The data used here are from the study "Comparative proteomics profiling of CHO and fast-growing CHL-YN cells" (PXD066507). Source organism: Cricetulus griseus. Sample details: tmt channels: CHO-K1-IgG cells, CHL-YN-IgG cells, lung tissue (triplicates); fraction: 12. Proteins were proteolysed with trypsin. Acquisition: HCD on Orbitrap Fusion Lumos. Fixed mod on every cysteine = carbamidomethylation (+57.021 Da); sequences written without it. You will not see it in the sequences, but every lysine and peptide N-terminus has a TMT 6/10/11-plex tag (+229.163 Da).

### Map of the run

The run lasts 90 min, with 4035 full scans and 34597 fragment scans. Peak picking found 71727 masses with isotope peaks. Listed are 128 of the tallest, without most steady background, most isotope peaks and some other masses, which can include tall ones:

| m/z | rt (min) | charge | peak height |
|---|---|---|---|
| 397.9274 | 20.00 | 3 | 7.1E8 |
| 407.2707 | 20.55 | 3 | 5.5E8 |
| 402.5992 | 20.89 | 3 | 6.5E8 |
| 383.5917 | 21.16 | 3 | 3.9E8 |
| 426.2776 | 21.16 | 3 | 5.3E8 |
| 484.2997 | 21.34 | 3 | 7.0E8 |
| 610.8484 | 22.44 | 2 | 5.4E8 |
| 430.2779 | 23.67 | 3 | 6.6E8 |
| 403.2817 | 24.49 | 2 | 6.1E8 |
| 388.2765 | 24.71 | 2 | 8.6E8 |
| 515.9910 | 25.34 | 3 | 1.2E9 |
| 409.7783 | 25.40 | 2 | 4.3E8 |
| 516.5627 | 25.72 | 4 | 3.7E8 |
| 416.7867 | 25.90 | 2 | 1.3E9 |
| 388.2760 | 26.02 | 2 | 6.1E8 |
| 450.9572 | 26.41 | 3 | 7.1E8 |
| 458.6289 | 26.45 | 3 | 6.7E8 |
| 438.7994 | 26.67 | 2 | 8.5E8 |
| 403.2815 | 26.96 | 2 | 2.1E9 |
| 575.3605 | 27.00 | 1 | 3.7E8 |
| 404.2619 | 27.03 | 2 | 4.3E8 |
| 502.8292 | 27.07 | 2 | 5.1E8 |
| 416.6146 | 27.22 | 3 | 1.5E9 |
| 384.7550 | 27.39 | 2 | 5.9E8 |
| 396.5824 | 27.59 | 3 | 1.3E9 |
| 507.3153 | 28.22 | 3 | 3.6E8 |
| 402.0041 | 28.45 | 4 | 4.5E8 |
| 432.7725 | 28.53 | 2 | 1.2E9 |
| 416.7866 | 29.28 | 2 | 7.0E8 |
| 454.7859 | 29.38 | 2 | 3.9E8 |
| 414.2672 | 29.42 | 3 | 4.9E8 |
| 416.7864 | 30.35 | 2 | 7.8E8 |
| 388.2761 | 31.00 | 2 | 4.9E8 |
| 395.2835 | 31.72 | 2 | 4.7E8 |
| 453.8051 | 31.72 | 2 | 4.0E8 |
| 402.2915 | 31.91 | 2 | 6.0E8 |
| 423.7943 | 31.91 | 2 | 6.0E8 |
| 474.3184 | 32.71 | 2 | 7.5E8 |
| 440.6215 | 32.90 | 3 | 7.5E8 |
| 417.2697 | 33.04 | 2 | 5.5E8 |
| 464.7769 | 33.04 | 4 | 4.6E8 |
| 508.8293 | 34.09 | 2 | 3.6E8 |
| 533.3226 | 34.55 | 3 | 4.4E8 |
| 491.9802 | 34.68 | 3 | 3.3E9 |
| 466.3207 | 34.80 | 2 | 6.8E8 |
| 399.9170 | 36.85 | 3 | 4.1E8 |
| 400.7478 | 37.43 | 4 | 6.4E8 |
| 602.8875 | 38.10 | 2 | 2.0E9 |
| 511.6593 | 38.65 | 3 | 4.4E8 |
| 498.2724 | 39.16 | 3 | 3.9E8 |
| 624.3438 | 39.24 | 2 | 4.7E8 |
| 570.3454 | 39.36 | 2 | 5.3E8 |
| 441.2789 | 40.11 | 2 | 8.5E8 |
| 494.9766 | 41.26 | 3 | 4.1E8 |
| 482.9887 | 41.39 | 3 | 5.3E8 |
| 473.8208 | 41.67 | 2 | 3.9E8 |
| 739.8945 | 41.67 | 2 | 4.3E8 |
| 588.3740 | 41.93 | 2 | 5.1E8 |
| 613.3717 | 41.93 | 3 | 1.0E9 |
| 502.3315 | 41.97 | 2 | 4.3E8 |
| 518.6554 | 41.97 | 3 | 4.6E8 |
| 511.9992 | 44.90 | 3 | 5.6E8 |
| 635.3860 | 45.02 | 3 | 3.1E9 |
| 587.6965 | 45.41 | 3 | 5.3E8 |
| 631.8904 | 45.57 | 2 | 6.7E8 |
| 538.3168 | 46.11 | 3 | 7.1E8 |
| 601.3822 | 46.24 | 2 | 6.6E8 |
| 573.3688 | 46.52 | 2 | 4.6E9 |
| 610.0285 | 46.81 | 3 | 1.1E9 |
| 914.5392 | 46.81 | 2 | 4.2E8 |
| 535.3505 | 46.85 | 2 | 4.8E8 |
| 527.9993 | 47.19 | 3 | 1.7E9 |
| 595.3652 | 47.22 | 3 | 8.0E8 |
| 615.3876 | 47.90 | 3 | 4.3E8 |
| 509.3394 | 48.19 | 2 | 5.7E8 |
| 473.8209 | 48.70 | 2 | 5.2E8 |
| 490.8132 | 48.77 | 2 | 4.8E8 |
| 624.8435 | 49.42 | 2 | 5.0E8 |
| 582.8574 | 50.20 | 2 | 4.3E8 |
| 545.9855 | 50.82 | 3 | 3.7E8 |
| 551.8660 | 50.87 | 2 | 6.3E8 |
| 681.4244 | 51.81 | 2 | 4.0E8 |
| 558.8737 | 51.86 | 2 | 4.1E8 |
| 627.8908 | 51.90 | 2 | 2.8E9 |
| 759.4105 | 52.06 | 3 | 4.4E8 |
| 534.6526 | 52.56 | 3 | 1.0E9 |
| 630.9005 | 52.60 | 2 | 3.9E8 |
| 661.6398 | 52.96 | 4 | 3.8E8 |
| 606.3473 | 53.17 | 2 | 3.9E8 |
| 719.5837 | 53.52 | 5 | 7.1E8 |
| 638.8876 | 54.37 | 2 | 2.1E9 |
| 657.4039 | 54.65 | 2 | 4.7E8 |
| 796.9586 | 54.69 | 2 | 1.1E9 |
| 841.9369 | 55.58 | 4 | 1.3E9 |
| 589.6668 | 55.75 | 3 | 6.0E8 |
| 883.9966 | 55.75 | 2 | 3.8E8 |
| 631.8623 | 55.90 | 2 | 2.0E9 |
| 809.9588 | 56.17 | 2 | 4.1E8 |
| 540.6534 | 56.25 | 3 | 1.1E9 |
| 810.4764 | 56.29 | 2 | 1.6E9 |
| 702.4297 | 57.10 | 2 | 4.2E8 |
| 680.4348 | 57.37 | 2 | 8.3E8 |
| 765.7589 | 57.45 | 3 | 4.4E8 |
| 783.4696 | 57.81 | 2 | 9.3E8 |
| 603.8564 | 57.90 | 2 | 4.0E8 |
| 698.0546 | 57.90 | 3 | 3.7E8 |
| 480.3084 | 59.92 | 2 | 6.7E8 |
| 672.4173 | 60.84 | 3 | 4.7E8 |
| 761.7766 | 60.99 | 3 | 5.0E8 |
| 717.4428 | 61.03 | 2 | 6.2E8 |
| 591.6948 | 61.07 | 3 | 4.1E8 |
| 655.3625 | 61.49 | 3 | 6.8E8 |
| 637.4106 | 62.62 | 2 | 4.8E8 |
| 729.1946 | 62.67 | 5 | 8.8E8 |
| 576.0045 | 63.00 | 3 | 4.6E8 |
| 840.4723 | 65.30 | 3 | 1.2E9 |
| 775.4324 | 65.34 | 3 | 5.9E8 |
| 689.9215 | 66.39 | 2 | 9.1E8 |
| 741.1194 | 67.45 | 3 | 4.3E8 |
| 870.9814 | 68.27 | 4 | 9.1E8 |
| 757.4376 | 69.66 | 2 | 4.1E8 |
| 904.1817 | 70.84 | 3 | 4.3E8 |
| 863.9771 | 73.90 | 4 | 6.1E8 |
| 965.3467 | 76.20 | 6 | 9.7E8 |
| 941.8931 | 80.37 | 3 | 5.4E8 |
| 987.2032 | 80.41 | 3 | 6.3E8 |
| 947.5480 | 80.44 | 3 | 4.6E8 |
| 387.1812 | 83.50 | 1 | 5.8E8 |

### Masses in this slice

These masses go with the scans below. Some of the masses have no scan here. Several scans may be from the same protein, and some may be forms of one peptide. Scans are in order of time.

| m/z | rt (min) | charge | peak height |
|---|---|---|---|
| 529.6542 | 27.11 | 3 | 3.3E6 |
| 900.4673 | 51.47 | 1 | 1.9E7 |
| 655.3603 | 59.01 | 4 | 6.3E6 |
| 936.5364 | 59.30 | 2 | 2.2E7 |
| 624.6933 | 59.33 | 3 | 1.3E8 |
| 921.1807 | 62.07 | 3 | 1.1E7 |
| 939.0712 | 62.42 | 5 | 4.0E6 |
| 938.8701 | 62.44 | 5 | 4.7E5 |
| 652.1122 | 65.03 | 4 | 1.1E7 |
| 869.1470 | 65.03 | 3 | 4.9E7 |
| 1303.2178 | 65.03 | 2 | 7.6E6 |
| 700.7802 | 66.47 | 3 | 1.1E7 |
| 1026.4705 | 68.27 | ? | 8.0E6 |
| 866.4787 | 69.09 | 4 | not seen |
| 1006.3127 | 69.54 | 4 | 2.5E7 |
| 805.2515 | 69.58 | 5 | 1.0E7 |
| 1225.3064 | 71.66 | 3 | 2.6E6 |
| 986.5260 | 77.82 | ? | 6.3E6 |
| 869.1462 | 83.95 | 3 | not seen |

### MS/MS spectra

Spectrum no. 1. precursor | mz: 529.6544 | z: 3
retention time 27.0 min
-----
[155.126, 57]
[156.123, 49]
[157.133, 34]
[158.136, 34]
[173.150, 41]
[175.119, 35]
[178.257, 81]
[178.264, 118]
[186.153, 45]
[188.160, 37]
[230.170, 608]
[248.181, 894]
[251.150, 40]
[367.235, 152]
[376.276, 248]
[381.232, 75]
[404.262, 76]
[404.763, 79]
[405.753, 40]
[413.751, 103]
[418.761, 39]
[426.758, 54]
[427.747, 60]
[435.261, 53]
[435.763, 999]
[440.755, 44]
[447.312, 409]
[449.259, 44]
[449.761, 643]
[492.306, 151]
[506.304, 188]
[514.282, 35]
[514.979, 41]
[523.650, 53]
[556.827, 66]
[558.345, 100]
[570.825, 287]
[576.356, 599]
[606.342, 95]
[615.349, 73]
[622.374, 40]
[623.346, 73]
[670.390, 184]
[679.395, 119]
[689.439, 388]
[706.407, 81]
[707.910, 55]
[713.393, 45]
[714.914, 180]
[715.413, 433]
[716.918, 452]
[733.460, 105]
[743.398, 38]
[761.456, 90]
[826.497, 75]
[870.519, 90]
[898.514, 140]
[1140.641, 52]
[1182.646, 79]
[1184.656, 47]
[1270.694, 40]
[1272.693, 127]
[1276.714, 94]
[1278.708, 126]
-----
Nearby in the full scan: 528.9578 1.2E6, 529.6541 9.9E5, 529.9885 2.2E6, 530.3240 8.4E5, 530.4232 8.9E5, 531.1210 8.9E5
Hits: unidentified

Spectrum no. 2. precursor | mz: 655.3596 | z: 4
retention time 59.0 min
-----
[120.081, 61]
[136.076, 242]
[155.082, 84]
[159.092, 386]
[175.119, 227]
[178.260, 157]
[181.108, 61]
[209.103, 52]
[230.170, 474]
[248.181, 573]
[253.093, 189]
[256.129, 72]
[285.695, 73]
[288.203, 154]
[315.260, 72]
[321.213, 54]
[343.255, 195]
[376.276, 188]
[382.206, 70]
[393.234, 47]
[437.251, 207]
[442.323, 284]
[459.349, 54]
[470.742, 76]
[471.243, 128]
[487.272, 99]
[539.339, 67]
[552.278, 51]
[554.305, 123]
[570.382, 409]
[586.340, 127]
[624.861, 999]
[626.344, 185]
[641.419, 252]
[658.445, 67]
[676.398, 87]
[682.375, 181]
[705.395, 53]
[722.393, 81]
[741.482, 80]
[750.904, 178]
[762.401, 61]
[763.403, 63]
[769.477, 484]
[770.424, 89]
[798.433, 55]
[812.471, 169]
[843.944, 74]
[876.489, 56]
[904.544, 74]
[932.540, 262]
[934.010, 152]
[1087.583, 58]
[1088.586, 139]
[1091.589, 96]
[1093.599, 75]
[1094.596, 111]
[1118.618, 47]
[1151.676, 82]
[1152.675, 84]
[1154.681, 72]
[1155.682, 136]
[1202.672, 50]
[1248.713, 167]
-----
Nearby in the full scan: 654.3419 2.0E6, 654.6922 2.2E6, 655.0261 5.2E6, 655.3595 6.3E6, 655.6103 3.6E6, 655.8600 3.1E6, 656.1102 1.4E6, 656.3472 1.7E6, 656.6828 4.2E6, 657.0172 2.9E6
Hits:
- LVQAQYWHDPIKEDVYR, confident, 99%
Interpreted peaks: 175.119 [y1], 437.251 [y3], 552.278 [y4], 1248.713 [y8], 624.861 [y8^2+], 682.375 [y9^2+], 750.904 [y10^2+], 843.944 [y11^2+], 343.255 [b1], 442.323 [b2], 570.382 [b3], 641.419 [b4], 769.477 [b5], 932.540 [b6], 1118.618 [b7], 1091.589 [b14^2+], 315.260 [a1], 741.482 [a5], 904.544 [a6], 253.093 [int. HD], 812.471 [int. PIKED], 136.076 [immonium Y], 159.092 [immonium W], 230.170 [whole tag]

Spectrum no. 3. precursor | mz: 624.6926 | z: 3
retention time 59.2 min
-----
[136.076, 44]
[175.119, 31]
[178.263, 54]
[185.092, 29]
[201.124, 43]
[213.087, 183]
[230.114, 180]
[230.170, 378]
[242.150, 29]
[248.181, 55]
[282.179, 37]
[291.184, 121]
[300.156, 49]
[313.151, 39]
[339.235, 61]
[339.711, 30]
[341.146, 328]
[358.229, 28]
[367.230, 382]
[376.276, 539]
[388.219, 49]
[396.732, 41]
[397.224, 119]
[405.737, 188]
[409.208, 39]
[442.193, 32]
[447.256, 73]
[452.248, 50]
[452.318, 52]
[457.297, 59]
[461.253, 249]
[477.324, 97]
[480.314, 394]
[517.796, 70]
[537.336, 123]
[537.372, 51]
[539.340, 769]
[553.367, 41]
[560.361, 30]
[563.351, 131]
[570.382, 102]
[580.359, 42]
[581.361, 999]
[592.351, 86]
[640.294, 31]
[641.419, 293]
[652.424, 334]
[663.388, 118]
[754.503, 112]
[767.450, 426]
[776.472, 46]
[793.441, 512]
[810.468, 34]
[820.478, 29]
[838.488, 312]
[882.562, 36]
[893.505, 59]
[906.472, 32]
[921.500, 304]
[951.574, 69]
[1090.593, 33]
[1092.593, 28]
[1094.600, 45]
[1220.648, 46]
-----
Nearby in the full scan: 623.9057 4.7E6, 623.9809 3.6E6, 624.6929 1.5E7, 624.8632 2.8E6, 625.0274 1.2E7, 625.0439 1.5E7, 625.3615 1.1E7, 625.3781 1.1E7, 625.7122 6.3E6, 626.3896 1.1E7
Hits:
- HITPDQLADLYK, confident, 99%
Interpreted peaks: 376.276 [y1], 539.340 [y2], 652.424 [y3], 767.450 [y4], 838.488 [y5], 951.574 [y6], 367.230 [b1], 480.314 [b2], 581.361 [b3], 291.184 [b3^2+], 339.711 [b4^2+], 793.441 [b5], 397.224 [b5^2+], 921.500 [b6], 461.253 [b6^2+], 517.796 [b7^2+], 1220.648 [b9], 820.478 [y5-H2O], 563.351 [b3-H2O], 282.179 [b3-H2O^2+], 388.219 [b5-H2O^2+], 452.248 [b6-H2O^2+], 339.235 [a1], 452.318 [a2], 553.367 [a3], 893.505 [a6], 185.092 [int. PD-CO], 213.087 [int. PD], 242.150 [int. QL], 300.156 [int. LAD], 341.146 [int. PDQ], 442.193 [int. TPDQ], 640.294 [int. PDQLAD], 136.076 [immonium Y], 230.170 [whole tag]

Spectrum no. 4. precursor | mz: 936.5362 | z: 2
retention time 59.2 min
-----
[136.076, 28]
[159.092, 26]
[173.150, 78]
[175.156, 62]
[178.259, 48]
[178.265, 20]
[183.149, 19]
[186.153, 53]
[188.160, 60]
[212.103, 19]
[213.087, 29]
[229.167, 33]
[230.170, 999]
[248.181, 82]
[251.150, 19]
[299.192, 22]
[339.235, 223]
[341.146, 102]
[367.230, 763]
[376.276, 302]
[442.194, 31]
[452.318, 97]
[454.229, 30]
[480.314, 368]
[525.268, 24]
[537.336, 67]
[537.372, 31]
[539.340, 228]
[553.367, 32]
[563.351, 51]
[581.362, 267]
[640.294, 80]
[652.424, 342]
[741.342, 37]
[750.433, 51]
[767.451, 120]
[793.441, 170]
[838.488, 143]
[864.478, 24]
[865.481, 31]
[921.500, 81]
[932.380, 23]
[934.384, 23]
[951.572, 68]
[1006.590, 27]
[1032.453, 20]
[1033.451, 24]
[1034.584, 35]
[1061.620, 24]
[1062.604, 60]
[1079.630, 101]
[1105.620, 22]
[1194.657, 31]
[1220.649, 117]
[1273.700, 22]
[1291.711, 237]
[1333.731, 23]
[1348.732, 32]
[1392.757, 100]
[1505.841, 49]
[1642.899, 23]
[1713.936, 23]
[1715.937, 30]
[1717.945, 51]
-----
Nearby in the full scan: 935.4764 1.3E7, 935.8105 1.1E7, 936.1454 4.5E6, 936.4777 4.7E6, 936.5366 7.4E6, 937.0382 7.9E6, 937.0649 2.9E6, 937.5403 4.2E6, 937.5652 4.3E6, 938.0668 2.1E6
Same neutral mass as scan 3, in a different charge state and at about the same time. Recurring here: that scan's b6, b9, y1, y2, y3, y4, y5 and y6.
Hits:
- HITPDQLADLYK, confident, 99%
Interpreted peaks: 376.276 [y1], 539.340 [y2], 652.424 [y3], 767.451 [y4], 838.488 [y5], 951.572 [y6], 1079.630 [y7], 1194.657 [y8], 1291.711 [y9], 1392.757 [y10], 1505.841 [y11], 367.230 [b1], 480.314 [b2], 581.362 [b3], 793.441 [b5], 921.500 [b6], 1034.584 [b7], 1105.620 [b8], 1220.649 [b9], 1333.731 [b10], 1061.620 [y7-H2O], 1062.604 [y7-NH3], 1273.700 [y9-H2O], 563.351 [b3-H2O], 339.235 [a1], 452.318 [a2], 553.367 [a3], 1006.590 [a7], 213.087 [int. PD], 341.146 [int. PDQ], 442.194 [int. TPDQ], 454.229 [int. PDQL], 525.268 [int. PDQLA], 640.294 [int. PDQLAD], 136.076 [immonium Y], 230.170 [whole tag]

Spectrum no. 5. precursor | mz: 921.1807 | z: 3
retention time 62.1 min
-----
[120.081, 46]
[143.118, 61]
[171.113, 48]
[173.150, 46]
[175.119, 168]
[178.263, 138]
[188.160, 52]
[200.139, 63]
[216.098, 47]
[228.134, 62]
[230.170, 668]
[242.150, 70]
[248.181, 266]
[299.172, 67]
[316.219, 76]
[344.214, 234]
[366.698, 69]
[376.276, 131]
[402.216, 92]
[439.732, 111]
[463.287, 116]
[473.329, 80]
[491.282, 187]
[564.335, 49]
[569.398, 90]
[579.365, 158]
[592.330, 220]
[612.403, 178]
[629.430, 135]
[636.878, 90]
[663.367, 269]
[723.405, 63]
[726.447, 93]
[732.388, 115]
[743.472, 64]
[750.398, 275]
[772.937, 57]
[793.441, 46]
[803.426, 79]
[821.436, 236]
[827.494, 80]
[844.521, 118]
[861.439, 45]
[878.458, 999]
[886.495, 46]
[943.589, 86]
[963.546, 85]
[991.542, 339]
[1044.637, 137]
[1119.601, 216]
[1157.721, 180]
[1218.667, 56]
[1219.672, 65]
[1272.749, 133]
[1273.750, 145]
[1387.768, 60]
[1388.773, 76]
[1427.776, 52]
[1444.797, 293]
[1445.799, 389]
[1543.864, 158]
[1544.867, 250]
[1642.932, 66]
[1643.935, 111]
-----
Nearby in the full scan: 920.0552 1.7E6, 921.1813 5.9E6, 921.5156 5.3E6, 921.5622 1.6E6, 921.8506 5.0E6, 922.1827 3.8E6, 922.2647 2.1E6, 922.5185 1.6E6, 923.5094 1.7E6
Hits:
- NFTASAGIQVVGDDLTVTNPKR, confident, 99%
Interpreted peaks: 175.119 [y1], 629.430 [y3], 743.472 [y4], 844.521 [y5], 943.589 [y6], 1044.637 [y7], 1157.721 [y8], 579.365 [y8^2+], 1272.749 [y9], 636.878 [y9^2+], 1387.768 [y10], 1444.797 [y11], 1543.864 [y12], 1642.932 [y13], 344.214 [b1], 491.282 [b2], 592.330 [b3], 663.367 [b4], 750.398 [b5], 821.436 [b6], 878.458 [b7], 991.542 [b8], 1119.601 [b9], 1218.667 [b10], 612.403 [y3-NH3], 726.447 [y4-NH3], 827.494 [y5-NH3], 1427.776 [y11-NH3], 732.388 [b5-H2O], 803.426 [b6-H2O], 861.439 [b7-NH3], 316.219 [a1], 463.287 [a2], 564.335 [a3], 793.441 [a6], 963.546 [a8], 143.118 [int. GI-CO], 171.113 [int. GI], 200.139 [int. QV-CO], 216.098 [int. TN], 228.134 [int. QV], 242.150 [int. IQ], 299.172 [int. GIQ], 120.081 [immonium F], 230.170 [whole tag], 1219.672 [b10 M+1], 1273.750 [y9 M+1], 1388.773 [y10 M+1], 1445.799 [y11 M+1], 1544.867 [y12 M+1], 1643.935 [y13 M+1]

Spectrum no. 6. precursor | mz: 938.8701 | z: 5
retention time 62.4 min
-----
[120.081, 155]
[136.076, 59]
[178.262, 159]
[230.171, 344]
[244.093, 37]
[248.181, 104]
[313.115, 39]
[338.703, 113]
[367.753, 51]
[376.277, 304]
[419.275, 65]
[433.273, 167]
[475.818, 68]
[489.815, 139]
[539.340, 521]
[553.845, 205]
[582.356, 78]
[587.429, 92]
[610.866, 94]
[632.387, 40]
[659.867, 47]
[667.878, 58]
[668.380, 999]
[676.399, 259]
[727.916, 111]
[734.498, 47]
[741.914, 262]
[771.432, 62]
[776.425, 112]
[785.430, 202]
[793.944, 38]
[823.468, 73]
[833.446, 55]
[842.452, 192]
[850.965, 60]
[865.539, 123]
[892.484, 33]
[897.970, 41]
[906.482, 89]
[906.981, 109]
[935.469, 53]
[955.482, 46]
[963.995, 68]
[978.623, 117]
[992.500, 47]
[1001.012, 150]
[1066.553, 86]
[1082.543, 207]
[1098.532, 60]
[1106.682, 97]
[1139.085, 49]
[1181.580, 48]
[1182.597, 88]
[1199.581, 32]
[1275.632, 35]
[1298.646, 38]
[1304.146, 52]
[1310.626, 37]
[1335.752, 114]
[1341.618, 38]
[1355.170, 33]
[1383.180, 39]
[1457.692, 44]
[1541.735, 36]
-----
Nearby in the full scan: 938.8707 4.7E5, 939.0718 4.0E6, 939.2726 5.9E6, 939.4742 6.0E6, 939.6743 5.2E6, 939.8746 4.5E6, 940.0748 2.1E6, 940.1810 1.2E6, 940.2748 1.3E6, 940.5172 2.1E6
Hits:
- KFMIQGGDFSNQNGTGGESIYGEKFEDENFHYK, confident, 99%
Interpreted peaks: 376.277 [y1], 539.340 [y2], 676.399 [y3], 338.703 [y3^2+], 823.468 [y4], 1066.553 [y6], 1181.580 [y7], 1310.626 [y8], 1457.692 [y9], 1001.012 [y12^2+], 1082.543 [y13^2+], 1139.085 [y14^2+], 1182.597 [y15^2+], 1275.632 [y17^2+], 1304.146 [y18^2+], 1383.180 [y20^2+], 587.429 [b1], 734.498 [b2], 367.753 [b2^2+], 865.539 [b3], 433.273 [b3^2+], 978.623 [b4], 489.815 [b4^2+], 1106.682 [b5], 553.845 [b5^2+], 582.356 [b6^2+], 610.866 [b7^2+], 1335.752 [b8], 668.380 [b8^2+], 741.914 [b9^2+], 785.430 [b10^2+], 842.452 [b11^2+], 906.482 [b12^2+], 963.995 [y11-NH3^2+], 992.500 [y12-NH3^2+], 659.867 [b8-NH3^2+], 776.425 [b10-H2O^2+], 833.446 [b11-H2O^2+], 897.970 [b12-NH3^2+], 935.469 [precursor-NH3^5+], 244.093 [int. EN], 120.081 [immonium F], 136.076 [immonium Y], 230.171 [whole tag], 906.981 [b12^2+ M+1]

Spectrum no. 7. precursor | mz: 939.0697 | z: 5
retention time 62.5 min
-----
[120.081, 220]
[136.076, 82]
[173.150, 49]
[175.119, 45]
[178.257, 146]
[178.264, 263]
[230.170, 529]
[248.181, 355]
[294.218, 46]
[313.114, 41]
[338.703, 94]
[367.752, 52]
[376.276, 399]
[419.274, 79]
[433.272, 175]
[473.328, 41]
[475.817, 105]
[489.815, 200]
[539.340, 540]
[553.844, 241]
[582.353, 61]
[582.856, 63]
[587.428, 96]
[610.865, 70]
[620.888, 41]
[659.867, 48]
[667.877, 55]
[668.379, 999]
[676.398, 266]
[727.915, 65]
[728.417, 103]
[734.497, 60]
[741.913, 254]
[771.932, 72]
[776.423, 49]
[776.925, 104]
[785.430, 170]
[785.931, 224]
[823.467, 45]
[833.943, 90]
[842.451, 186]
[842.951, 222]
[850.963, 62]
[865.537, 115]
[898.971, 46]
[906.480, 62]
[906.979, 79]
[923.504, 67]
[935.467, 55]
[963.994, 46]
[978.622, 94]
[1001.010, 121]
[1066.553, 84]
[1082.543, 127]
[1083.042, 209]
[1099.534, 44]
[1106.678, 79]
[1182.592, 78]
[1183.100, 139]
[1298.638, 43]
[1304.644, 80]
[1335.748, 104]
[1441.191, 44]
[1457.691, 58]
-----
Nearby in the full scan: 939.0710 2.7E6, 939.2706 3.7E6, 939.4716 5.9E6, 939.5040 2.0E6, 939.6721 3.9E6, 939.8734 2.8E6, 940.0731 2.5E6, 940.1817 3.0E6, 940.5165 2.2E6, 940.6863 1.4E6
Against scan 6, the neutral mass is about 1.00 Da heavier. Recurring here: scan 6's y3, y3^2+, y4, y6, y9, y12^2+, y13^2+ and y15^2+.
Hits:
- KFMIQGGDFSNQN[Deamidated]GTGGESIYGEKFEDENFHYK, fairly confident, 85%
Interpreted peaks: 376.276 [y1], 539.340 [y2], 676.398 [y3], 338.703 [y3^2+], 823.467 [y4], 1066.553 [y6], 1457.691 [y9], 1001.010 [y12^2+], 1082.543 [y13^2+], 1182.592 [y15^2+], 587.428 [b1], 294.218 [b1^2+], 734.497 [b2], 367.752 [b2^2+], 865.537 [b3], 433.272 [b3^2+], 978.622 [b4], 489.815 [b4^2+], 1106.678 [b5], 553.844 [b5^2+], 582.353 [b6^2+], 610.865 [b7^2+], 1335.748 [b8], 668.379 [b8^2+], 741.913 [b9^2+], 785.430 [b10^2+], 842.451 [b11^2+], 906.480 [b12^2+], 963.994 [b13^2+], 898.971 [y10-H2O^2+], 659.867 [b8-NH3^2+], 776.423 [b10-H2O^2+], 833.943 [b11-NH3^2+], 935.467 [precursor-H2O^5+], 120.081 [immonium F], 136.076 [immonium Y], 230.170 [whole tag], 582.856 [b6^2+ M+1], 785.931 [b10^2+ M+1], 842.951 [b11^2+ M+1], 906.979 [b12^2+ M+1], 1083.042 [y13^2+ M+1], 1183.100 [y15^2+ M+1]

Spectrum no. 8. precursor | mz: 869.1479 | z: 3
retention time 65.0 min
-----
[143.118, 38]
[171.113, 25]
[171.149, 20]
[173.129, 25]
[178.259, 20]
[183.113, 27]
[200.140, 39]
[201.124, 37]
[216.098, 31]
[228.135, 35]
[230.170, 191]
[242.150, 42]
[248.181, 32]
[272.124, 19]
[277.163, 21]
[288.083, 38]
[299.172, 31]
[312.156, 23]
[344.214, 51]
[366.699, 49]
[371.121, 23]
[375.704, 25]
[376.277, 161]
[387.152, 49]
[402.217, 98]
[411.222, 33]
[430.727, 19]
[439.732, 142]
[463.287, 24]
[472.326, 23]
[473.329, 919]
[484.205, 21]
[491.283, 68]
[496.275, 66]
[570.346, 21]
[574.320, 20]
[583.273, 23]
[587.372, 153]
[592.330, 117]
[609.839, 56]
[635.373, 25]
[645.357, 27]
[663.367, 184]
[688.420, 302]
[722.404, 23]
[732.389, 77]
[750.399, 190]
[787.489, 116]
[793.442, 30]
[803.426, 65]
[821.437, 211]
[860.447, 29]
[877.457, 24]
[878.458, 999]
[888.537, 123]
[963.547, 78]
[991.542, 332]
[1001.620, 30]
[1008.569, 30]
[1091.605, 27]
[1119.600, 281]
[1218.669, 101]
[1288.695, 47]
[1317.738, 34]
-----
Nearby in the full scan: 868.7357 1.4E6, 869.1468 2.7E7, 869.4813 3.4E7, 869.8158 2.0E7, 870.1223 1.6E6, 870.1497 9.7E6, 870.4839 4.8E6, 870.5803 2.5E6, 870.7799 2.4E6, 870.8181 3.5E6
Compared with scan 5, the neutral mass is about 156.10 Da lighter. The peaks in common include that scan's b3, b4, b5, b6, b7, b8, b9 and b10. Moved by the same mass: scan 5's y3 to 473.329 (y2 here), y4 to 587.372 (y3 here), y5 to 688.420 (y4 here), y6 to 787.489 (y5 here), y7 to 888.537 (y6 here).
Hits:
- NFTASAGIQVVGDDLTVTNPK, confident, 99%
Interpreted peaks: 376.277 [y1], 473.329 [y2], 587.372 [y3], 688.420 [y4], 787.489 [y5], 888.537 [y6], 1001.620 [y7], 1288.695 [y10], 344.214 [b1], 491.283 [b2], 592.330 [b3], 663.367 [b4], 750.399 [b5], 821.437 [b6], 878.458 [b7], 991.542 [b8], 1119.600 [b9], 1218.669 [b10], 1317.738 [b11], 570.346 [y3-NH3], 574.320 [b3-H2O], 645.357 [b4-H2O], 732.389 [b5-H2O], 803.426 [b6-H2O], 860.447 [b7-H2O], 463.287 [a2], 635.373 [a4], 722.404 [a5], 793.442 [a6], 963.547 [a8], 1091.605 [a9], 143.118 [int. GI-CO], 171.113 [int. GI], 173.129 [int. TV-CO], 183.113 [int. TV-H2O], 200.140 [int. QV-CO], 201.124 [int. TV], 216.098 [int. TN], 228.135 [int. QV], 242.150 [int. IQ], 272.124 [int. VGD], 288.083 [int. GDD], 299.172 [int. GIQ], 387.152 [int. VGDD], 230.170 [whole tag]

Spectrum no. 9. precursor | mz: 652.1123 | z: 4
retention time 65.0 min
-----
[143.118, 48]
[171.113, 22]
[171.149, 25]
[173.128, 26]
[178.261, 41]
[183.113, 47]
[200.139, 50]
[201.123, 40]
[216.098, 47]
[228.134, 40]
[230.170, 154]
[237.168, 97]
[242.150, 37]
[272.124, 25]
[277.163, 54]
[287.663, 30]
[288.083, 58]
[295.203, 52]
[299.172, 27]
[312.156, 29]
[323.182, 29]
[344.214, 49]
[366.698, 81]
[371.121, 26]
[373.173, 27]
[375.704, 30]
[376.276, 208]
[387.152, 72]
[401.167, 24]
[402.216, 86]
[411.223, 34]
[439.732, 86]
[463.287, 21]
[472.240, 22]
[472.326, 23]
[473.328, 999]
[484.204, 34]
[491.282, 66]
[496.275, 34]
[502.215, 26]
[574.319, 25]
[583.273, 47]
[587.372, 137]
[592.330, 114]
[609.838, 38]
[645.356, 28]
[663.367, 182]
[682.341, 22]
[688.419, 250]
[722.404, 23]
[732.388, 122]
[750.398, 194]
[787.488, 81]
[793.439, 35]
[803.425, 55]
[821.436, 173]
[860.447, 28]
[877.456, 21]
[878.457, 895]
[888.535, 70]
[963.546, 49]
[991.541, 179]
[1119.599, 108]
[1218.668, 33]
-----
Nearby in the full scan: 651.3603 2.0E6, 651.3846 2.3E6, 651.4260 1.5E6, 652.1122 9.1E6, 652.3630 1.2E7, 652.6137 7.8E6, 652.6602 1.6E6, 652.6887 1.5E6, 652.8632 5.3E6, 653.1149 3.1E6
The same neutral mass as scan 8, in a different charge state and at about the same time. Shared peaks include scan 8's b9, b10, y1, y2, y3, y4, y5 and y6.
Hits:
- NFTASAGIQVVGDDLTVTNPK, confident, 99%
Interpreted peaks: 376.276 [y1], 473.328 [y2], 237.168 [y2^2+], 587.372 [y3], 688.419 [y4], 787.488 [y5], 888.535 [y6], 344.214 [b1], 491.282 [b2], 592.330 [b3], 663.367 [b4], 750.398 [b5], 821.436 [b6], 878.457 [b7], 991.541 [b8], 1119.599 [b9], 1218.668 [b10], 574.319 [b3-H2O], 645.356 [b4-H2O], 732.388 [b5-H2O], 803.425 [b6-H2O], 860.447 [b7-H2O], 463.287 [a2], 722.404 [a5], 793.439 [a6], 963.546 [a8], 143.118 [int. GI-CO], 171.113 [int. GI], 173.128 [int. TV-CO], 183.113 [int. TV-H2O], 200.139 [int. QV-CO], 201.123 [int. TV], 216.098 [int. TN], 228.134 [int. QV], 242.150 [int. IQ], 272.124 [int. VGD], 288.083 [int. GDD], 299.172 [int. GIQ], 387.152 [int. VGDD], 401.167 [int. GDDL], 230.170 [whole tag]

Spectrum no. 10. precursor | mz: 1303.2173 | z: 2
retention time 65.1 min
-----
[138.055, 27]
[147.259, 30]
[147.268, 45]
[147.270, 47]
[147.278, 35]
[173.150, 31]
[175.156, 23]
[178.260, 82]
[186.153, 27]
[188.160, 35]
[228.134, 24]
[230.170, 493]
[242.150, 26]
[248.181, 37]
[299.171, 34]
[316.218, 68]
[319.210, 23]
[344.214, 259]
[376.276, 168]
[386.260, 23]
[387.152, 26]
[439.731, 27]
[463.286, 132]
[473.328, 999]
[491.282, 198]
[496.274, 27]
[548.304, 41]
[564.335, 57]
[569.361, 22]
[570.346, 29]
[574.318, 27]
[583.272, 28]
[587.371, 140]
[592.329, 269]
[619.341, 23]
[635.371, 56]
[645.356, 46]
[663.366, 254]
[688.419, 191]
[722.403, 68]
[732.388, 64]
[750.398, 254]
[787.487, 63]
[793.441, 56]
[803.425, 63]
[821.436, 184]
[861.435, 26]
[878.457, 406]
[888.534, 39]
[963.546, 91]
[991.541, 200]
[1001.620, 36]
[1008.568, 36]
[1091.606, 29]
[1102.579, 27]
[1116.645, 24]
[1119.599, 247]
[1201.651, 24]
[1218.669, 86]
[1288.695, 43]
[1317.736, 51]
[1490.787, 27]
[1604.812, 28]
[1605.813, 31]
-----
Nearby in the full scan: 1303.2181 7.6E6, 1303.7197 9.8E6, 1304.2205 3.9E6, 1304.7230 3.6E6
Same neutral mass as scan 9, in a different charge state and at about the same time. Shared peaks include scan 9's b9, b10, y1, y2, y3, y4, y5 and y6.
Hits:
- NFTASAGIQVVGDDLTVTNPK, confident, 99%
Interpreted peaks: 376.276 [y1], 473.328 [y2], 587.371 [y3], 688.419 [y4], 787.487 [y5], 888.534 [y6], 1001.620 [y7], 1116.645 [y8], 1288.695 [y10], 344.214 [b1], 491.282 [b2], 592.329 [b3], 663.366 [b4], 750.398 [b5], 821.436 [b6], 878.457 [b7], 991.541 [b8], 1119.599 [b9], 1218.669 [b10], 1317.736 [b11], 1604.812 [b14], 569.361 [y3-H2O], 570.346 [y3-NH3], 574.318 [b3-H2O], 645.356 [b4-H2O], 732.388 [b5-H2O], 803.425 [b6-H2O], 861.435 [b7-NH3], 1102.579 [b9-NH3], 1201.651 [b10-NH3], 316.218 [a1], 463.286 [a2], 564.335 [a3], 635.371 [a4], 722.403 [a5], 793.441 [a6], 963.546 [a8], 1091.606 [a9], 228.134 [int. QV], 242.150 [int. IQ], 299.171 [int. GIQ], 387.152 [int. VGDD], 230.170 [whole tag], 1605.813 [b14 M+1]

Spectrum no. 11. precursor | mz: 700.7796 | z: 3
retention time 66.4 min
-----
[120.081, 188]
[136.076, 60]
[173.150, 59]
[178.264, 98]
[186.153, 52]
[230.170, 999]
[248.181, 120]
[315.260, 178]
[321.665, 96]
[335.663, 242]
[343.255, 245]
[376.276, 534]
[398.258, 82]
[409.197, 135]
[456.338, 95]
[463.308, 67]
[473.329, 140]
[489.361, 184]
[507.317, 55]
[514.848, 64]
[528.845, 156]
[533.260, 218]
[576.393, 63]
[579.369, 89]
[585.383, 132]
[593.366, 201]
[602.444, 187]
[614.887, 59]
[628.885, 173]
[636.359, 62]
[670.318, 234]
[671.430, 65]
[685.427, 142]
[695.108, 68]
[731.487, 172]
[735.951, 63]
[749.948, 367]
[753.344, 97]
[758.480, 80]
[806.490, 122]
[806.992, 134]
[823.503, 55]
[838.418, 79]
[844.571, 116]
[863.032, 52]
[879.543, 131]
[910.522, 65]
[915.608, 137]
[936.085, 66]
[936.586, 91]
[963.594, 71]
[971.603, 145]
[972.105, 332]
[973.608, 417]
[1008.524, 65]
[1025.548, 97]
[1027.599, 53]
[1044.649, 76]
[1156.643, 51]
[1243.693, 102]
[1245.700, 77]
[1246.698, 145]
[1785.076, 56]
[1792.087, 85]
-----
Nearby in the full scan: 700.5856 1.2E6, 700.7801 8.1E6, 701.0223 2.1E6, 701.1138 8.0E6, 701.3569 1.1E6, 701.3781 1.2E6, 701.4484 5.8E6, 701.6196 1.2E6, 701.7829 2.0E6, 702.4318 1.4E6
Hits:
- ILENKEALELLK, confident, 99%
Interpreted peaks: 376.276 [y1], 489.361 [y2], 602.444 [y3], 731.487 [y4], 844.571 [y5], 915.608 [y6], 1044.649 [y7], 758.480 [y9^2+], 879.543 [y11^2+], 343.255 [b1], 456.338 [b2], 585.383 [b3], 528.845 [b5^2+], 593.366 [b6^2+], 628.885 [b7^2+], 685.427 [b8^2+], 749.948 [b9^2+], 806.490 [b10^2+], 863.032 [b11^2+], 315.260 [a1], 695.108 [precursor-NH3^3+], 671.430 [int. KEAL], 230.170 [whole tag], 806.992 [b10^2+ M+1]

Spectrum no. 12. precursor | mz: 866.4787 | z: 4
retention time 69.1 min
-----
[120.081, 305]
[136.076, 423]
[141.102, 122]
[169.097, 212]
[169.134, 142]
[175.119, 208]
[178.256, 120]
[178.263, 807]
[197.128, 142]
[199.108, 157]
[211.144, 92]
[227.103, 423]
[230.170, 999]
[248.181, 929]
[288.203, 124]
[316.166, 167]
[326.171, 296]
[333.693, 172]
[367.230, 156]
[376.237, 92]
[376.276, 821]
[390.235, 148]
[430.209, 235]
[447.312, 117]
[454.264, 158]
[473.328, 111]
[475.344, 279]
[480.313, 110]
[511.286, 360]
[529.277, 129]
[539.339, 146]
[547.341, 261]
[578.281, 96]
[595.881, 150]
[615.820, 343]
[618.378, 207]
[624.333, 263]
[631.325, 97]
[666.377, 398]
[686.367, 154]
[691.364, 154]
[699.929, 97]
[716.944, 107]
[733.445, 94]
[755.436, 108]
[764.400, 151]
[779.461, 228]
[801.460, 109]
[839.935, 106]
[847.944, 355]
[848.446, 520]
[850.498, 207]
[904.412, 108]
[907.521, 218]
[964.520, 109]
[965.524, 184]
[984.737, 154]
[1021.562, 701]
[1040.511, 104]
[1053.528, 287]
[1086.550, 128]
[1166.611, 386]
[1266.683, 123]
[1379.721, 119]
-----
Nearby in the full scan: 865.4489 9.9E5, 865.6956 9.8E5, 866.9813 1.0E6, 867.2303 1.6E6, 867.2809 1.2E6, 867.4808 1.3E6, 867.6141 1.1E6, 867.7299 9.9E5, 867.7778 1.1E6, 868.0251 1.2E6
Hits:
- HIADLAGNPEVILPVPAFNVIN[Ammonia-loss]GGSHAGNK, leaning, 70%
Interpreted peaks: 376.276 [y1], 547.341 [y3], 618.378 [y4], 755.436 [y5], 1053.528 [y9], 1166.611 [y10], 1379.721 [y12], 847.944 [y15^2+], 367.230 [b1], 480.313 [b2], 666.377 [b4], 333.693 [b4^2+], 779.461 [b5], 390.235 [b5^2+], 850.498 [b6], 907.521 [b7], 454.264 [b7^2+], 1021.562 [b8], 511.286 [b8^2+], 624.333 [b10^2+], 615.820 [b10-NH3^2+], 141.102 [int. PA-CO], 169.097 [int. PA], 169.134 [int. PV-CO], 197.128 [int. PV], 199.108 [int. PE-CO], 211.144 [int. LP], 227.103 [int. PE], 316.166 [int. PAF], 326.171 [int. PEV], 430.209 [int. PAFN], 529.277 [int. PAFNV], 120.081 [immonium F], 230.170 [whole tag], 848.446 [y15^2+ M+1]

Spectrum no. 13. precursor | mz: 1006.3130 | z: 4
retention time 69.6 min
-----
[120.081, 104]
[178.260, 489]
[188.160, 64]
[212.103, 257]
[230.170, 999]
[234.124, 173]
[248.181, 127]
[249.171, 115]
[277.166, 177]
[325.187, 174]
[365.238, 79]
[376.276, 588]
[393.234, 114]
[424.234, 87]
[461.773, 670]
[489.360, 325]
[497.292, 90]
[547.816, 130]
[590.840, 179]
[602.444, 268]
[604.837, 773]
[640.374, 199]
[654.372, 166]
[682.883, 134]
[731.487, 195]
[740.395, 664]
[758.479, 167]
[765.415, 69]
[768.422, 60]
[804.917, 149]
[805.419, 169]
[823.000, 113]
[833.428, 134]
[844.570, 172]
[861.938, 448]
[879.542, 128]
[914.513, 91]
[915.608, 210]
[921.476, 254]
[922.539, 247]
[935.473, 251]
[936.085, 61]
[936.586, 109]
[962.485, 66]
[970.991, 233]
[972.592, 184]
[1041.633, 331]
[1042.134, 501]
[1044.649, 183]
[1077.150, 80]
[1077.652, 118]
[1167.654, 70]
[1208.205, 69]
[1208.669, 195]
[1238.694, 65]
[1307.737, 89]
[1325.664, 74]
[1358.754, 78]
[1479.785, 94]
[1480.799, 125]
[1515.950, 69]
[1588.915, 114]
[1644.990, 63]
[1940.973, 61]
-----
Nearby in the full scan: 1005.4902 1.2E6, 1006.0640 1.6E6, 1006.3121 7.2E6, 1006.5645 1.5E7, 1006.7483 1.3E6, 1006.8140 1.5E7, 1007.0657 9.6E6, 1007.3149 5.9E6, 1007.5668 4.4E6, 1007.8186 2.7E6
Against scan 11, this peptide measures about 1921.91 Da heavier. The peaks in common include scan 11's y2, y3, y4, y5, y6, y7, y9^2+ and y11^2+.
Hits:
- YGKDATNVGDEGGFAPNILENKEALELLK, confident, 99%
Interpreted peaks: 376.276 [y1], 489.360 [y2], 602.444 [y3], 731.487 [y4], 844.570 [y5], 915.608 [y6], 1044.649 [y7], 1515.950 [y9], 758.479 [y9^2+], 1644.990 [y10], 823.000 [y10^2+], 879.542 [y11^2+], 936.085 [y12^2+], 1041.633 [y14^2+], 1077.150 [y15^2+], 393.234 [b1], 922.539 [b4], 461.773 [b4^2+], 497.292 [b5^2+], 547.816 [b6^2+], 1208.669 [b7], 604.837 [b7^2+], 1307.737 [b8], 654.372 [b8^2+], 682.883 [b9^2+], 1479.785 [b10], 740.395 [b10^2+], 804.917 [b11^2+], 833.428 [b12^2+], 861.938 [b13^2+], 935.473 [b14^2+], 1940.973 [b15], 970.991 [b15^2+], 962.485 [b15-NH3^2+], 1480.799 [b22-H2O^2+], 365.238 [a1], 212.103 [int. PN], 325.187 [int. PNI], 120.081 [immonium F], 230.170 [whole tag], 805.419 [b11^2+ M+1], 936.586 [y12^2+ M+1], 1042.134 [y14^2+ M+1], 1077.652 [y15^2+ M+1]

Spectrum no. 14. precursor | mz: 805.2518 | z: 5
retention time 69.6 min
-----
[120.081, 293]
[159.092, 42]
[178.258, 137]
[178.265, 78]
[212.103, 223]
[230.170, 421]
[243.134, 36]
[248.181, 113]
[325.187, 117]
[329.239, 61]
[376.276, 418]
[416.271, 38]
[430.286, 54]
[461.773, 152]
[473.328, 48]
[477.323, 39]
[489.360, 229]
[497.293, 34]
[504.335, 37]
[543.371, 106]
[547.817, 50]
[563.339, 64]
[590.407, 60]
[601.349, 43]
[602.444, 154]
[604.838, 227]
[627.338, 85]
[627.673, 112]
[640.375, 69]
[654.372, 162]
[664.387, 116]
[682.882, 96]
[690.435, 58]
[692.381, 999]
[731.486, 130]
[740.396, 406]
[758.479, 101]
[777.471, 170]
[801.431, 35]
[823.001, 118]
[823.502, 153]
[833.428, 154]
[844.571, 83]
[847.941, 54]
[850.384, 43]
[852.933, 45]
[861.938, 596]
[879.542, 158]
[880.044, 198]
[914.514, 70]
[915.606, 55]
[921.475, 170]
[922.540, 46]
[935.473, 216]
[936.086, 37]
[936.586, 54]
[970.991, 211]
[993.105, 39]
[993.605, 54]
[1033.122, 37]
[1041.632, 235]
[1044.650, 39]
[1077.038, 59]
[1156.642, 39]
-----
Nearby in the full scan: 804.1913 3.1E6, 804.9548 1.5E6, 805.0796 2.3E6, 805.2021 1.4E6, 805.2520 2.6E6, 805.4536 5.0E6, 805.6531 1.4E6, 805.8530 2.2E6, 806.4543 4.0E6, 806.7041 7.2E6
Same neutral mass as scan 13, at another charge and at about the same time. Shared peaks include that scan's y5, y6, y7, y9^2+, y10^2+, y11^2+, y12^2+ and y14^2+.
Hits:
- YGKDATNVGDEGGFAPNILENKEALELLK, confident, 99%
Interpreted peaks: 376.276 [y1], 489.360 [y2], 602.444 [y3], 731.486 [y4], 844.571 [y5], 915.606 [y6], 1044.650 [y7], 758.479 [y9^2+], 823.001 [y10^2+], 879.542 [y11^2+], 936.086 [y12^2+], 993.105 [y13^2+], 1041.632 [y14^2+], 922.540 [b4], 461.773 [b4^2+], 497.293 [b5^2+], 547.817 [b6^2+], 604.838 [b7^2+], 654.372 [b8^2+], 682.882 [b9^2+], 740.396 [b10^2+], 833.428 [b12^2+], 861.938 [b13^2+], 935.473 [b14^2+], 970.991 [b15^2+], 1033.122 [y14-NH3^2+], 852.933 [b13-H2O^2+], 212.103 [int. PN], 243.134 [int. LE], 325.187 [int. PNI], 601.349 [int. ENK], 120.081 [immonium F], 230.170 [whole tag], 823.502 [y10^2+ M+1], 880.044 [y11^2+ M+1], 936.586 [y12^2+ M+1], 993.605 [y13^2+ M+1]

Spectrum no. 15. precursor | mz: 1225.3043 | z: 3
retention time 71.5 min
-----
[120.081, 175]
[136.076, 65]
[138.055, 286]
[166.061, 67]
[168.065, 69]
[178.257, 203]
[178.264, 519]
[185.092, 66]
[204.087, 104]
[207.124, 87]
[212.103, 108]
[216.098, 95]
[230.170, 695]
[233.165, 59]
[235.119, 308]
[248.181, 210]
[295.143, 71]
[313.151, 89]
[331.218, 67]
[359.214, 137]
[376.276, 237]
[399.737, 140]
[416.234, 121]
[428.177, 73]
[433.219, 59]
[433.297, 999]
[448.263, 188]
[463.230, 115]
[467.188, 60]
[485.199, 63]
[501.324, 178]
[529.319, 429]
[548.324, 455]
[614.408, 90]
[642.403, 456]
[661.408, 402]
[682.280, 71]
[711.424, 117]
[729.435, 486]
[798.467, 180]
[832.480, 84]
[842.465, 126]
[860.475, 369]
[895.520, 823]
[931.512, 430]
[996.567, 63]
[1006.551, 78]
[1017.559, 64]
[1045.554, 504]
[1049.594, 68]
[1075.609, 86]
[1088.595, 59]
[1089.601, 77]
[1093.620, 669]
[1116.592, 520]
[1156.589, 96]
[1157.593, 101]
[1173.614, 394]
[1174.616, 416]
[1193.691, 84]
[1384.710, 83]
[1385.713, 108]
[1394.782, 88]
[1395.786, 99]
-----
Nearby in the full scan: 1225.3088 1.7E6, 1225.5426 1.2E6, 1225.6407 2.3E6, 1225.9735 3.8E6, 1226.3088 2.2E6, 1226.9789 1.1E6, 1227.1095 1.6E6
Hits:
- EGLLSMANAGPNTN[Deamidated]GSQFFITTVPTPHLDGK, leaning, 75%
- EGLLSMANAGPN[Deamidated]TNGSQFFITTVPTPHLDGK, doubtful, 5%
Interpreted peaks for the first candidate: 376.276 [y1], 433.297 [y2], 548.324 [y3], 661.408 [y4], 798.467 [y5], 399.737 [y5^2+], 895.520 [y6], 448.263 [y6^2+], 996.567 [y7], 1093.620 [y8], 1394.782 [y11], 359.214 [b1], 416.234 [b2], 529.319 [b3], 642.403 [b4], 729.435 [b5], 860.475 [b6], 931.512 [b7], 1045.554 [b8], 1116.592 [b9], 1173.614 [b10], 1384.710 [b12], 1075.609 [y8-H2O], 711.424 [b5-H2O], 842.465 [b6-H2O], 1156.589 [b10-NH3], 331.218 [a1], 501.324 [a3], 614.408 [a4], 832.480 [a6], 1017.559 [a8], 1088.595 [a9], 207.124 [int. PH-CO], 212.103 [int. PN], 216.098 [int. NT], 235.119 [int. PH], 295.143 [int. FF], 313.151 [int. PNT], 428.177 [int. PNTN[Deamidated]], 433.219 [int. PTPH], 463.230 [int. PHLD], 485.199 [int. PNTN[Deamidated]G], 120.081 [immonium F], 230.170 [whole tag], 1089.601 [a9 M+1], 1157.593 [b10-NH3 M+1], 1174.616 [b10 M+1], 1385.713 [b12 M+1], 1395.786 [y11 M+1]

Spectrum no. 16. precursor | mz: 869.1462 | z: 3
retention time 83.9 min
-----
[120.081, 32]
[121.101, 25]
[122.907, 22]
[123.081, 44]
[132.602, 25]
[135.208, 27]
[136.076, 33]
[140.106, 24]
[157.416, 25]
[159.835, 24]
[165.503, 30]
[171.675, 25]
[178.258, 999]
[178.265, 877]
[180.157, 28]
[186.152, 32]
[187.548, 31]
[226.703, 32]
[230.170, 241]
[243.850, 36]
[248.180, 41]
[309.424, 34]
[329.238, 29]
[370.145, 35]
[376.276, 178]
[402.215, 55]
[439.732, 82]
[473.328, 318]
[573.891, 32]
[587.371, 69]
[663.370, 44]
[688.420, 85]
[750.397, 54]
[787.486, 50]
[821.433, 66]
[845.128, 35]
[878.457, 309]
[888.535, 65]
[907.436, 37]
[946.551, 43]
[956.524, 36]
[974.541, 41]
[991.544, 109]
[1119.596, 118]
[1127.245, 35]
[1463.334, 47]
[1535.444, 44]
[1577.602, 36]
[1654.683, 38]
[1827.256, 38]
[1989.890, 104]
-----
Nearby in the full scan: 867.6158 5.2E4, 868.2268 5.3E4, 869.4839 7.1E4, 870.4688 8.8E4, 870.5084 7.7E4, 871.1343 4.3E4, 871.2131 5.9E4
Same neutral mass as scan 10, at another charge, but 19 min later. Recurring here: scan 10's b8, b9, y1, y2, y3, y4, y5 and y6.
Hits:
- NFTASAGIQVVGDDLTVTNPK, confident, 99%
Interpreted peaks: 376.276 [y1], 473.328 [y2], 587.371 [y3], 688.420 [y4], 787.486 [y5], 888.535 [y6], 663.370 [b4], 750.397 [b5], 821.433 [b6], 878.457 [b7], 991.544 [b8], 1119.596 [b9], 120.081 [immonium F], 230.170 [whole tag]

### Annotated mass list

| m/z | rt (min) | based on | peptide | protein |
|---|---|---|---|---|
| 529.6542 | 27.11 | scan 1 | unlabelled | - |
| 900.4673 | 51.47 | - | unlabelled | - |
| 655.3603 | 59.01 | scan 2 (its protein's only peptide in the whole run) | LVQAQYWHDPIKEDVYR | Ppt1 (rests on one peptide) |
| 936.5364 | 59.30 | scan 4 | HITPDQLADLYK | phosphopyruvate hydratase (A0A9J7JD91) |
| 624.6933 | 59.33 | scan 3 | HITPDQLADLYK | phosphopyruvate hydratase (A0A9J7JD91) |
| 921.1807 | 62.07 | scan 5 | NFTASAGIQVVGDDLTVTNPKR | phosphopyruvate hydratase (A0A9J7JD91) |
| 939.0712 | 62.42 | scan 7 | KFMIQGGDFSNQN[Deamidated]GTGGESIYGEKFEDENFHYK | Peptidyl-prolyl cis-trans isomerase D (A0A3L7IHP4) |
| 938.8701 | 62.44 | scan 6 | KFMIQGGDFSNQNGTGGESIYGEKFEDENFHYK | Peptidyl-prolyl cis-trans isomerase D (A0A3L7IHP4) |
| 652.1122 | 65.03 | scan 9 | NFTASAGIQVVGDDLTVTNPK | phosphopyruvate hydratase (A0A9J7JD91) |
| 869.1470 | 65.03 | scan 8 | NFTASAGIQVVGDDLTVTNPK | phosphopyruvate hydratase (A0A9J7JD91) |
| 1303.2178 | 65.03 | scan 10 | NFTASAGIQVVGDDLTVTNPK | phosphopyruvate hydratase (A0A9J7JD91) |
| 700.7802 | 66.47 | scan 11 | ILENKEALELLK | phosphopyruvate hydratase (A0A9J7JD91) |
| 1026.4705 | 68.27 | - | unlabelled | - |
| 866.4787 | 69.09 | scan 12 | HIADLAGNPEVILPVPAFNVIN[Ammonia-loss]GGSHAGNK (uncertain) | phosphopyruvate hydratase (A0A9J7JD91), if the peptide is right |
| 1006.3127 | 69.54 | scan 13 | YGKDATNVGDEGGFAPNILENKEALELLK | phosphopyruvate hydratase (A0A9J7JD91) |
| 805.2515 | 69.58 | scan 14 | YGKDATNVGDEGGFAPNILENKEALELLK | phosphopyruvate hydratase (A0A9J7JD91) |
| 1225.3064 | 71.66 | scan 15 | EGLLSMANAGPNTN[Deamidated]GSQFFITTVPTPHLDGK (uncertain) | Peptidyl-prolyl cis-trans isomerase D (A0A3L7IHP4) |
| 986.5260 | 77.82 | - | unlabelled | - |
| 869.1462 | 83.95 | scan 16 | NFTASAGIQVVGDDLTVTNPK | phosphopyruvate hydratase (A0A9J7JD91) |

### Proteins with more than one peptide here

- Scans 3, 4, 5, 8, 9, 10, 11, 13, 14 and 16: 5 peptides of phosphopyruvate hydratase (LOC113830659, A0A9J7JD91). These scans cover residues 200-228, 270-281 and 306-327 of its 434 residues. Scan 12 may belong here too.
- Scans 6, 7 and 15: 2 peptides of Peptidyl-prolyl cis-trans isomerase D (LOC100752921, A0A3L7IHP4). These scans cover residues 79-111 and 115-145 of its 370 residues.